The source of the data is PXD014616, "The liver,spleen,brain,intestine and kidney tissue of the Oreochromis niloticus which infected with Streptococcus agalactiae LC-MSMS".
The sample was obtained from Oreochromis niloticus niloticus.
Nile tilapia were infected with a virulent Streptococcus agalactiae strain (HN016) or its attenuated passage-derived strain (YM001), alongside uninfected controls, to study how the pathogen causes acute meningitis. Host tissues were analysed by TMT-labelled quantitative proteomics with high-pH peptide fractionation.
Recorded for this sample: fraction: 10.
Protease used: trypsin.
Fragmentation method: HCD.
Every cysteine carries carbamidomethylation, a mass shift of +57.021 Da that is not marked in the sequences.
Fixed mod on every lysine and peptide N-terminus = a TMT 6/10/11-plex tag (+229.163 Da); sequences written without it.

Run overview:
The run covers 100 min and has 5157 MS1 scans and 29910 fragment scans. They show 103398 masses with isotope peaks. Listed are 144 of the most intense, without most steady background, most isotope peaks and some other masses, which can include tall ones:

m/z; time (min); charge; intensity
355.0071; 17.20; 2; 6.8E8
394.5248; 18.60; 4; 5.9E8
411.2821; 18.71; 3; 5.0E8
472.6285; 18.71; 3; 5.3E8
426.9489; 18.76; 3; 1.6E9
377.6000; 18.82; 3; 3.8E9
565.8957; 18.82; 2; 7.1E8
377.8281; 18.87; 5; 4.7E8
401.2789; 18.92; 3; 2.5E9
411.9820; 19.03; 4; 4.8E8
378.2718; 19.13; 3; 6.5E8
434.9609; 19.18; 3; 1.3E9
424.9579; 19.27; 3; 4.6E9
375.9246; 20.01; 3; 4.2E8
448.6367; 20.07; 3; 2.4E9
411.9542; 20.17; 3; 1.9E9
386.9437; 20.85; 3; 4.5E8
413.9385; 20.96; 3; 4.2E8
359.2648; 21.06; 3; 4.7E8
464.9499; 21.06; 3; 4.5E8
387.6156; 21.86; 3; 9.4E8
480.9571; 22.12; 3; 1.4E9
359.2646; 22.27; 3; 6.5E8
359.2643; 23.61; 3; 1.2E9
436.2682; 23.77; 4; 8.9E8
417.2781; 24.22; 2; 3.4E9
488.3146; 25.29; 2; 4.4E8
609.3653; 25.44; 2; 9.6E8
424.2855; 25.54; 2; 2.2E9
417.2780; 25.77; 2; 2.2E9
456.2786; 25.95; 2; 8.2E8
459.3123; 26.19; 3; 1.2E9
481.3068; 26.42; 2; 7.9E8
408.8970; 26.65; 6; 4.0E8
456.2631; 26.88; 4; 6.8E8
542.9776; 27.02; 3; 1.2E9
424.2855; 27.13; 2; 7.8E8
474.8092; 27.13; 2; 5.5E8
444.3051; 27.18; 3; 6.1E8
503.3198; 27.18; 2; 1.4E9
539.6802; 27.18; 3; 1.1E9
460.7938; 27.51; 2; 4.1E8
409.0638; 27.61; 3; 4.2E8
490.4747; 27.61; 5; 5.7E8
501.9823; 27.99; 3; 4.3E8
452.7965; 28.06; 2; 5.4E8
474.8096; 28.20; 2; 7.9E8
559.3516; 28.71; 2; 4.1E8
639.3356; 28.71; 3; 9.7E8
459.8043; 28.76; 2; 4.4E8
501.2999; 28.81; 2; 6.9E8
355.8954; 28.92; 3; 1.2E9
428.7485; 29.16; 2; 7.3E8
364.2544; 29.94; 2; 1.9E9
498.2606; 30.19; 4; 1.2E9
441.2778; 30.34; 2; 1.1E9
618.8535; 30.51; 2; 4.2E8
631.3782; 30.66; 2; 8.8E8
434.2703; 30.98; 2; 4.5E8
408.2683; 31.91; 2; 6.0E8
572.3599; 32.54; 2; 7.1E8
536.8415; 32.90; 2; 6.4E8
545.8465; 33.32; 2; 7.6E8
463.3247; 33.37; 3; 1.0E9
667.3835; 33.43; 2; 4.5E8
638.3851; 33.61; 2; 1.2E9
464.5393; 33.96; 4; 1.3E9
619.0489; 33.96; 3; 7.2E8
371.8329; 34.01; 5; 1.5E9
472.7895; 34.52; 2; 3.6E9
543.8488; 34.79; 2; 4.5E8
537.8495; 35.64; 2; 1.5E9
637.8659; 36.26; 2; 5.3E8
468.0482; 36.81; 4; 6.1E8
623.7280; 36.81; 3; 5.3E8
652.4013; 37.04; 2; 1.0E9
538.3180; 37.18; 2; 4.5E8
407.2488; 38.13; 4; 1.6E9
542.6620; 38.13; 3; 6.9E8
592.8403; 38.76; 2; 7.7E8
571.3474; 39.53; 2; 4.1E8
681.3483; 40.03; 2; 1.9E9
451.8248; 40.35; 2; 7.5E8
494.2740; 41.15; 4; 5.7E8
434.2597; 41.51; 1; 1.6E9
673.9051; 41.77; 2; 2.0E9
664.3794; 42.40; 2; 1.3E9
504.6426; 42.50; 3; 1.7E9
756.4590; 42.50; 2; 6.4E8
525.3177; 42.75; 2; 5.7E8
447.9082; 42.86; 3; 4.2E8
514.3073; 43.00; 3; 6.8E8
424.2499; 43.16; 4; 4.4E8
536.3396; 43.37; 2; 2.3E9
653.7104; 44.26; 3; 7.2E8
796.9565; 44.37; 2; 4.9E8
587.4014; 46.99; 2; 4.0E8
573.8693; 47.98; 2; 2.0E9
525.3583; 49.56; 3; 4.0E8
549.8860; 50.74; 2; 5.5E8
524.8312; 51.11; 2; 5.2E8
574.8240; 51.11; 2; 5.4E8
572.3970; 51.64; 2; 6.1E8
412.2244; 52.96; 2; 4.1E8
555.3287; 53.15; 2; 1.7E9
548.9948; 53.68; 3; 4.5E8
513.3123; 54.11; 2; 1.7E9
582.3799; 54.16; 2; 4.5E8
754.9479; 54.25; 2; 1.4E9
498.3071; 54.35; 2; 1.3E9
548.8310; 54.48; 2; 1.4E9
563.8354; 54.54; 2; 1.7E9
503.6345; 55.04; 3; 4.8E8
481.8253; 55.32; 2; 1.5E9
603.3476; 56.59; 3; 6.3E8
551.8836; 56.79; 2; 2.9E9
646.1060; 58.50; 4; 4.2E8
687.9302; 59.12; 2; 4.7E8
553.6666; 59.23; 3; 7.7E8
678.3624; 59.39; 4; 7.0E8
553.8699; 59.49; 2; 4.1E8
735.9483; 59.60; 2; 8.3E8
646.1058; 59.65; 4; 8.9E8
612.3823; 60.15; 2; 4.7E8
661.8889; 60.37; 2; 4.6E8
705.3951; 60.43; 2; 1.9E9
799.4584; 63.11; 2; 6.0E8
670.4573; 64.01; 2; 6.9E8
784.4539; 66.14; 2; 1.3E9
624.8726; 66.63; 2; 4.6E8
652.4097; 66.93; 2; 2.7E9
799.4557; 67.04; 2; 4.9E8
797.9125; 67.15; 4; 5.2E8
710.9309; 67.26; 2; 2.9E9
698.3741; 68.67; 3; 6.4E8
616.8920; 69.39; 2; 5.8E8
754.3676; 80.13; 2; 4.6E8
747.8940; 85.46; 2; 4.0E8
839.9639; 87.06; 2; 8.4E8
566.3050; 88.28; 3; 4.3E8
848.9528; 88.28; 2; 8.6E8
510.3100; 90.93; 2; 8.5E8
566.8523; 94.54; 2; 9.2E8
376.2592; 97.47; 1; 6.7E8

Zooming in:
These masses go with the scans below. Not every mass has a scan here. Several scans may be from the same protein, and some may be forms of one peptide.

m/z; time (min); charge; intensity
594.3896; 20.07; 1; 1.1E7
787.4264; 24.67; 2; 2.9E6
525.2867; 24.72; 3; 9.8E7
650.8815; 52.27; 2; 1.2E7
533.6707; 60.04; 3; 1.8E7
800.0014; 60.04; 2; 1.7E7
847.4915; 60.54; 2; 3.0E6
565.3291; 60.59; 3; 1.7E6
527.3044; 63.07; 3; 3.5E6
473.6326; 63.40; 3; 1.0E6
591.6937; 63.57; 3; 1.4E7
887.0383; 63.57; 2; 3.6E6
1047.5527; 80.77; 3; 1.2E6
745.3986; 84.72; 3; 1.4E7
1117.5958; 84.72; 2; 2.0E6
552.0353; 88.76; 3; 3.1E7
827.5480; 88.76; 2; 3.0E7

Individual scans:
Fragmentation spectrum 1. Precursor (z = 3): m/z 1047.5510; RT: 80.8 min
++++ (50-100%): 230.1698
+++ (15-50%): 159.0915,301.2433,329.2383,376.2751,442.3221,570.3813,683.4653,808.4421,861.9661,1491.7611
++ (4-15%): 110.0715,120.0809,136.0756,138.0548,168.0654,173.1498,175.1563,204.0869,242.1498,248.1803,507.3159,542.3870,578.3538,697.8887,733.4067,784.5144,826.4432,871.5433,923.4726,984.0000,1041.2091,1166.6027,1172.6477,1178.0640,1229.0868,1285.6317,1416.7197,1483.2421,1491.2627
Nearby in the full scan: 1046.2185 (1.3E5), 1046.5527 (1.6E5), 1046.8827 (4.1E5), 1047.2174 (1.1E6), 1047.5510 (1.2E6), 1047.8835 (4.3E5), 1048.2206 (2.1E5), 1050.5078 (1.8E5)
Peak labels:
  376.2751 y1
  507.3159 y2
  578.3538 y3
  808.4421 y5
  923.4726 y6
  697.8887 y8^2+
  733.4067 y9^2+
  826.4432 y10^2+
  861.9661 y11^2+
  984.0000 y13^2+
  1178.0640 y16^2+
  329.2383 b1
  442.3221 b2
  570.3813 b3
  683.4653 b4
  784.5144 b5
  871.5433 b6
  1172.6477 b8
  1416.7197 b10
  301.2433 a1
  542.3870 a3
  1041.2091 precursor-NH3^3+
  242.1498 int(LQ)
  159.0915 immonium W
  230.1698 whole tag
Suggested sequence: VLQLTSWDEDAWANKDTEAMK via the M+2 peak
Match confidence: 0.99
Protein: Vinculin (VCL, A0A669ED67)

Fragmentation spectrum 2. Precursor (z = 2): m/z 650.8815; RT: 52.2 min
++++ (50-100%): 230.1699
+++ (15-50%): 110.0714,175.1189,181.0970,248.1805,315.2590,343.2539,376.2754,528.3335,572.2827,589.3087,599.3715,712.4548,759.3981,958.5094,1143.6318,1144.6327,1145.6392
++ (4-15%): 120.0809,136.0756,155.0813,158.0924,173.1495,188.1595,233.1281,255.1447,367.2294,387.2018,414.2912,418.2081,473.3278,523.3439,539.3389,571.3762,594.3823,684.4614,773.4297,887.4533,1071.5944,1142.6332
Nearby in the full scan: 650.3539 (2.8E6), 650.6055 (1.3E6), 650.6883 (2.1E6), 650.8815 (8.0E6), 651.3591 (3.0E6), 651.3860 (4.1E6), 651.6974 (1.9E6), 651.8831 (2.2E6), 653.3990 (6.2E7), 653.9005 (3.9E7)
Peak labels:
  175.1189 y1
  589.3087 y5
  773.4297 y7
  958.5094 y9
  343.2539 b1
  414.2912 b2
  528.3335 b3
  599.3715 b4
  712.4548 b5
  158.0924 y1-NH3
  418.2081 y3-NH3
  572.2827 y5-NH3
  315.2590 a1
  571.3762 a4
  684.4614 a5
  136.0756 immonium Y
  230.1699 whole tag
Suggested sequence: LANALPGPYR
Match confidence: 0.99
Protein: Vinculin (VCL, A0A669ED67)

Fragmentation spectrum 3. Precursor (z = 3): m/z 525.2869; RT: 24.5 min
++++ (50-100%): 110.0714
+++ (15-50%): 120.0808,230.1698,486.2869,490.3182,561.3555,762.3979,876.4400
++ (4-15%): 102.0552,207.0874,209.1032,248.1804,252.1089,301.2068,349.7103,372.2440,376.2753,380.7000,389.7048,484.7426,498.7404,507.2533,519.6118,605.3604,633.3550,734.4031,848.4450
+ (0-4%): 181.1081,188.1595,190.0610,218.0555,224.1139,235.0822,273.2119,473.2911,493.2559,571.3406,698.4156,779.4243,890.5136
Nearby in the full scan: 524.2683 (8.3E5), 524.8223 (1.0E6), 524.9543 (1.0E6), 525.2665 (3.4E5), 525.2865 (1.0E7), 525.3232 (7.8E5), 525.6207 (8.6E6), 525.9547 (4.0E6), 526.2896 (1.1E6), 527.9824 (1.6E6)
Peak labels:
  376.2753 y1
  490.3182 y2
  561.3555 y3
  698.4156 y4
  349.7103 y4^2+
  301.2068 b1
  372.2440 b2
  486.2869 b3
  633.3550 b4
  762.3979 b5
  876.4400 b6
  507.2533 b7^2+
  473.2911 y2-NH3
  498.7404 b7-NH3^2+
  273.2119 a1
  605.3604 a4
  734.4031 a5
  848.4450 a6
  519.6118 precursor-NH3^3+
  181.1081 int(HA-CO)
  209.1032 int(HA)
  224.1139 int(NH-CO)
  252.1089 int(NH)
  102.0552 immonium E
  110.0714 immonium H
  120.0808 immonium F
  230.1698 whole tag
Suggested sequence: AANFENHANK
Match confidence: 0.99
Protein: Vinculin (VCL, A0A669ED67)

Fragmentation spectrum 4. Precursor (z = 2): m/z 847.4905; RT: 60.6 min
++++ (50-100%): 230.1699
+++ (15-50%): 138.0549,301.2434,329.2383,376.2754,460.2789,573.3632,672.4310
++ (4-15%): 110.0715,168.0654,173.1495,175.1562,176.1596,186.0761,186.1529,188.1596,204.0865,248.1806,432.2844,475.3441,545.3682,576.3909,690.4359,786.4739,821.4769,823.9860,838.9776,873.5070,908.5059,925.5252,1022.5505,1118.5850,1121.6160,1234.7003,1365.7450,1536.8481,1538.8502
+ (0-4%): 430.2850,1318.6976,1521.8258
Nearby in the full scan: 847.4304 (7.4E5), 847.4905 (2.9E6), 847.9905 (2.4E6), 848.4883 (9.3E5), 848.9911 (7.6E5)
Peak labels:
  376.2754 y1
  475.3441 y2
  576.3909 y3
  690.4359 y4
  821.4769 y5
  908.5059 y6
  1022.5505 y7
  1121.6160 y8
  1234.7003 y9
  1365.7450 y10
  329.2383 b1
  460.2789 b2
  573.3632 b3
  672.4310 b4
  786.4739 b5
  873.5070 b6
  1118.5850 b8
  1318.6976 b10
  301.2434 a1
  432.2844 a2
  545.3682 a3
  838.9776 precursor-NH3^2+
  230.1699 whole tag
Suggested sequence: VMLVNSMNTVK
Match confidence: 0.99
Protein: Vinculin (VCL, A0A669ED67)

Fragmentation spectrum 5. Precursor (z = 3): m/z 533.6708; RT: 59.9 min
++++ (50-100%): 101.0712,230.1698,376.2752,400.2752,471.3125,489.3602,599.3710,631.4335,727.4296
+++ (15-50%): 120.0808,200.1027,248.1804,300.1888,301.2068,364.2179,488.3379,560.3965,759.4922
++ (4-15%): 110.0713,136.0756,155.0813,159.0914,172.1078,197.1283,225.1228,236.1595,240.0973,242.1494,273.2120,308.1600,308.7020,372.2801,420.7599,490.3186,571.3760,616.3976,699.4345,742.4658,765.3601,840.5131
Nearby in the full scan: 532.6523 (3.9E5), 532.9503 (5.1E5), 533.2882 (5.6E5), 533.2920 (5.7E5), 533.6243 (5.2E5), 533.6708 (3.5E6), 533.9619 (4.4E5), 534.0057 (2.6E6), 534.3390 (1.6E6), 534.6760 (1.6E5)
Peak labels:
  376.2752 y1
  489.3602 y2
  560.3965 y3
  631.4335 y4
  759.4922 y5
  301.2068 b1
  400.2752 b2
  471.3125 b3
  599.3710 b4
  727.4296 b5
  840.5131 b6
  742.4658 y5-NH3
  273.2120 a1
  372.2801 a2
  571.3760 a4
  699.4345 a5
  172.1078 int(AQ-CO)
  200.1027 int(AQ)
  242.1494 int(QL)
  101.0712 immonium Q
  230.1698 whole tag
Suggested sequence: AVAQQLQAALK
Match confidence: 0.99
Protein: Vinculin (VCL, A0A669ED67)

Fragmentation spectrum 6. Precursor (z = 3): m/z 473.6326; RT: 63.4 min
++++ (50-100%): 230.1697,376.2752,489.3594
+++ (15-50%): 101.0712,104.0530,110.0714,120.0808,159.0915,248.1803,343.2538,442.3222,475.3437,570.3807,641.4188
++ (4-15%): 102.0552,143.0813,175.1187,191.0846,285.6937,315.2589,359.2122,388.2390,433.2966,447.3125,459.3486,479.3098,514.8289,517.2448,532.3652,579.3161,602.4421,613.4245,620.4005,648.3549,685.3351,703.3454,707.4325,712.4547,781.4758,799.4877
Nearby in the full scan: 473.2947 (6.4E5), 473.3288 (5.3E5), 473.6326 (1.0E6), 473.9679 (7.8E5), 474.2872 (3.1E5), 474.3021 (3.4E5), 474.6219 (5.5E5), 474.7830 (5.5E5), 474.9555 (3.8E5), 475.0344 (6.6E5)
Peak labels:
  376.2752 y1
  489.3594 y2
  620.4005 y3
  707.4325 y4
  343.2538 b1
  442.3222 b2
  570.3807 b3
  641.4188 b4
  712.4547 b5
  799.4877 b6
  781.4758 b6-H2O
  315.2589 a1
  613.4245 a4
  143.0813 int(AA)
  101.0712 immonium Q
  104.0530 immonium M
  230.1697 whole tag
Suggested sequence: LVQAASMLK
Match confidence: 0.99
Protein: Vinculin (VCL, A0A669ED67)

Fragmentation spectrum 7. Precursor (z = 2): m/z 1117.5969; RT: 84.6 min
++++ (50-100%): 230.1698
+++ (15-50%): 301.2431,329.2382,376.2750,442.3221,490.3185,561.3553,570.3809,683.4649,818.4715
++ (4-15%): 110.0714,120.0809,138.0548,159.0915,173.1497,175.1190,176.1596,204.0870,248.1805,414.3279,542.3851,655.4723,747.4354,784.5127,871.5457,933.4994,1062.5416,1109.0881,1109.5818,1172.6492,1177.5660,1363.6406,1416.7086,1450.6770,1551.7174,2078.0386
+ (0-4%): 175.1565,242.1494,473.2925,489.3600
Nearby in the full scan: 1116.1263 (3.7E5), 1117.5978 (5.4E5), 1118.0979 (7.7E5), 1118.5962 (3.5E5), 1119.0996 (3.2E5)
Peak labels:
  376.2750 y1
  490.3185 y2
  561.3553 y3
  747.4354 y4
  818.4715 y5
  933.4994 y6
  1062.5416 y7
  1177.5660 y8
  1363.6406 y9
  1450.6770 y10
  1551.7174 y11
  329.2382 b1
  442.3221 b2
  570.3809 b3
  683.4649 b4
  784.5127 b5
  871.5457 b6
  1172.6492 b8
  1416.7086 b10
  473.2925 y2-NH3
  301.2431 a1
  414.3279 a2
  542.3851 a3
  655.4723 a4
  1109.0881 precursor-NH3^2+
  242.1494 int(LQ)
  159.0915 immonium W
  230.1698 whole tag
  1109.5818 precursor-NH3^2+ 13C
Suggested sequence: VLQLTSWDEDAWANK
Match confidence: 0.99
Protein: Vinculin (VCL, A0A669ED67)

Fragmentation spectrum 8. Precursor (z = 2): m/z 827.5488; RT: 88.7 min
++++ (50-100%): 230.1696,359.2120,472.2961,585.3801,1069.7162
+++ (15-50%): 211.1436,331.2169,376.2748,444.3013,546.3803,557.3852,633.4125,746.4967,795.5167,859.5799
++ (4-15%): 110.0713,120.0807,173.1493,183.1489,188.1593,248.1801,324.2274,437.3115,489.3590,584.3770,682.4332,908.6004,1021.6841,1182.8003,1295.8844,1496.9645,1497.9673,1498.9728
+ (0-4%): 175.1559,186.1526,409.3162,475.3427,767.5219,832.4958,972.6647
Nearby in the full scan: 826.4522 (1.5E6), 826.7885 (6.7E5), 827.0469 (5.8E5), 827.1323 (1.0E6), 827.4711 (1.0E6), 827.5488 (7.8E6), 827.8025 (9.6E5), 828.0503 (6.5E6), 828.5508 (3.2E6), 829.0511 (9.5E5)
Peak labels:
  376.2748 y1
  489.3590 y2
  546.3803 y3
  633.4125 y4
  746.4967 y5
  859.5799 y6
  972.6647 y7
  1069.7162 y8
  1182.8003 y9
  1295.8844 y10
  359.2120 b1
  472.2961 b2
  585.3801 b3
  682.4332 b4
  795.5167 b5
  908.6004 b6
  1021.6841 b7
  331.2169 a1
  444.3013 a2
  557.3852 a3
  767.5219 a5
  183.1489 int(LP-CO)
  211.1436 int(LP)
  324.2274 int(LLP)
  437.3115 int(LLPI)
  230.1696 whole tag
Suggested sequence: ELLPILISGIK
Match confidence: 0.99
Protein: Vinculin (VCL, A0A669ED67)

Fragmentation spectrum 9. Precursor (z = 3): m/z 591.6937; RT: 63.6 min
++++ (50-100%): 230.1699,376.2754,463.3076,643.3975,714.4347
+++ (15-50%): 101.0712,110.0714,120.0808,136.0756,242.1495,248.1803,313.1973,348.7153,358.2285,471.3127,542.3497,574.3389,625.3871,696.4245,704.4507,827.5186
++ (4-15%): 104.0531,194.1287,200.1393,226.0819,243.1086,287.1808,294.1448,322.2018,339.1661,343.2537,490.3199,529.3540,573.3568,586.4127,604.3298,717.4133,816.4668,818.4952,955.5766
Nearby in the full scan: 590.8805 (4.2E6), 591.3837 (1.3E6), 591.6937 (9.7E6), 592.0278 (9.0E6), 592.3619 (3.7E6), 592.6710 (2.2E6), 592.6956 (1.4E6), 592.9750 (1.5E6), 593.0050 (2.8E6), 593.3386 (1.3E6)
Peak labels:
  376.2754 y1
  463.3076 y2
  704.4507 y4
  818.4952 y5
  358.2285 b1
  471.3127 b2
  542.3497 b3
  643.3975 b4
  714.4347 b5
  827.5186 b6
  955.5766 b7
  573.3568 y3-H2O
  574.3389 y3-NH3
  287.1808 y3-H2O^2+
  625.3871 b4-H2O
  696.4245 b5-H2O
  242.1495 int(LQ)
  243.1086 int(QN)
  101.0712 immonium Q
  230.1699 whole tag
Suggested sequence: QIATALQNLQSK
Match confidence: 0.99
Protein: Vinculin (VCL, A0A669ED67)

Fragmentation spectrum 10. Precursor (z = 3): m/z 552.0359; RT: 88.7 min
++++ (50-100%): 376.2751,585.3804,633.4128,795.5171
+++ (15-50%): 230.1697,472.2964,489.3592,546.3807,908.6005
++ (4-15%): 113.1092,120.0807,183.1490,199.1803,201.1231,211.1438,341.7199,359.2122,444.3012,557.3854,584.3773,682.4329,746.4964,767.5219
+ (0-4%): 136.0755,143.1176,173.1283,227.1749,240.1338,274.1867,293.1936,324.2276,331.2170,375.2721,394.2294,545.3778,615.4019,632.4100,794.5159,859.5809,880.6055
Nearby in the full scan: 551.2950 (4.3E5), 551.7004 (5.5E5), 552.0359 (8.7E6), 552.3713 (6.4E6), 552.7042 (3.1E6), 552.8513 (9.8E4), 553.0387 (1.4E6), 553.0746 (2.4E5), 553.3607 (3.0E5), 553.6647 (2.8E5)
The same neutral mass as scan 8, in a different charge state and at about the same time. Recurring here: that scan's b5, b6, y1, y2, y3, y4, y5 and y6.
Peak labels:
  376.2751 y1
  489.3592 y2
  546.3807 y3
  633.4128 y4
  746.4964 y5
  859.5809 y6
  359.2122 b1
  472.2964 b2
  585.3804 b3
  682.4329 b4
  795.5171 b5
  908.6005 b6
  615.4019 y4-H2O
  331.2170 a1
  444.3012 a2
  557.3854 a3
  767.5219 a5
  880.6055 a6
  173.1283 int(IS-CO)
  183.1490 int(LP-CO)
  199.1803 int(LL-CO)
  201.1231 int(IS)
  211.1438 int(LP)
  227.1749 int(LL)
  324.2276 int(LLP)
  230.1697 whole tag
Suggested sequence: ELLPILISGIK
Match confidence: 0.99
Protein: Vinculin (VCL, A0A669ED67)

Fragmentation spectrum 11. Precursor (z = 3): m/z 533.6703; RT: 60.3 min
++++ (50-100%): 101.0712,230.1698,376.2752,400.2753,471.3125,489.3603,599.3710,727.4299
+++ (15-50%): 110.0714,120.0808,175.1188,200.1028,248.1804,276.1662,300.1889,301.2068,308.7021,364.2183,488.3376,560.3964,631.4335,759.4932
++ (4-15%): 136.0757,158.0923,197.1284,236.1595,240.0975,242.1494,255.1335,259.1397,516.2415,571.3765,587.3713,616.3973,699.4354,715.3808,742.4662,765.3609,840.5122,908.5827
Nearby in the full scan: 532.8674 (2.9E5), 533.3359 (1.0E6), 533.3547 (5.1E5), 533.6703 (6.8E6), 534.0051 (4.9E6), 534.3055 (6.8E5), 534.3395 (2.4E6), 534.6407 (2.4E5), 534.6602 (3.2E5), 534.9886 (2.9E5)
Same precursor as scan 5 and at about the same time. Shared peaks include that scan's b4, b5, b6, y1, y2, y3, y4 and y5.
Peak labels:
  376.2752 y1
  489.3603 y2
  560.3964 y3
  631.4335 y4
  759.4932 y5
  301.2068 b1
  400.2753 b2
  471.3125 b3
  599.3710 b4
  727.4299 b5
  840.5122 b6
  742.4662 y5-NH3
  571.3765 a4
  699.4354 a5
  200.1028 int(AQ)
  242.1494 int(QL)
  101.0712 immonium Q
  230.1698 whole tag
Suggested sequence: AVAQQLQAALK
Match confidence: 0.99
Protein: Vinculin (VCL, A0A669ED67)

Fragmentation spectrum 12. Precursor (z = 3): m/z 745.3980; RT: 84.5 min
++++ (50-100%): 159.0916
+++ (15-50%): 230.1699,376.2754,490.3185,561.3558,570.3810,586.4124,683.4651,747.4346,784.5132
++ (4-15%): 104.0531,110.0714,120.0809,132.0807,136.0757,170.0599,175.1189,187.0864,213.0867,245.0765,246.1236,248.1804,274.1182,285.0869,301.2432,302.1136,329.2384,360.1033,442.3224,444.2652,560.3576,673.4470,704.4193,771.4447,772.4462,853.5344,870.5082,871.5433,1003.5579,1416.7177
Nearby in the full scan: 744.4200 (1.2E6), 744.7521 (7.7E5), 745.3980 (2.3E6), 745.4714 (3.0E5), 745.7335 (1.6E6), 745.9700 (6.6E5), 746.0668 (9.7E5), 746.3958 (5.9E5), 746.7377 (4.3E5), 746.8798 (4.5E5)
Same neutral mass as scan 7, at another charge and at about the same time. The peaks in common include scan 7's b4, b5, b6, b10, y1, y2, y3 and y4.
Peak labels:
  376.2754 y1
  490.3185 y2
  561.3558 y3
  747.4346 y4
  329.2384 b1
  442.3224 b2
  570.3810 b3
  683.4651 b4
  784.5132 b5
  871.5433 b6
  1416.7177 b10
  853.5344 b6-H2O
  301.2432 a1
  245.0765 int(DE)
  246.1236 int(SW-CO)
  274.1182 int(SW)
  302.1136 int(WD)
  360.1033 int(DED)
  159.0916 immonium W
  230.1699 whole tag
Suggested sequence: VLQLTSWDEDAWANK
Match confidence: 0.99
Protein: Vinculin (VCL, A0A669ED67)

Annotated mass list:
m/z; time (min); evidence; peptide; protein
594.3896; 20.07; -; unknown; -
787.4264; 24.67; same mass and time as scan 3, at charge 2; AANFENHANK; VCL
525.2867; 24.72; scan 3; AANFENHANK; VCL
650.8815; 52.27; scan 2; LANALPGPYR; VCL
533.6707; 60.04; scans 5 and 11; AVAQQLQAALK; VCL
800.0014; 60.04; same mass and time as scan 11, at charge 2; AVAQQLQAALK; VCL
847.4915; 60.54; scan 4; VMLVNSMNTVK; VCL
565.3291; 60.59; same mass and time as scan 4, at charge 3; VMLVNSMNTVK; VCL
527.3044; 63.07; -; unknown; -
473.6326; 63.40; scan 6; LVQAASMLK; VCL
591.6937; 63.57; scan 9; QIATALQNLQSK; VCL
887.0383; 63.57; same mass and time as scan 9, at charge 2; QIATALQNLQSK; VCL
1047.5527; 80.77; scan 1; VLQLTSWDEDAWANKDTEAMK via the M+2 peak; VCL
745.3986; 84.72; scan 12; VLQLTSWDEDAWANK; VCL
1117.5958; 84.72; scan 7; VLQLTSWDEDAWANK; VCL
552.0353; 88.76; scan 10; ELLPILISGIK; VCL
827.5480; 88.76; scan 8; ELLPILISGIK; VCL

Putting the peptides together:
- Scans 1, 2, 3, 4, 5, 6, 7, 8, 9, 10, 11 and 12: 9 peptides of Vinculin (VCL, A0A669ED67). These scans cover residues 88-96, 189-210, 247-267, 465-476, 529-538, 571-581 and 630-639 of its 1097 residues.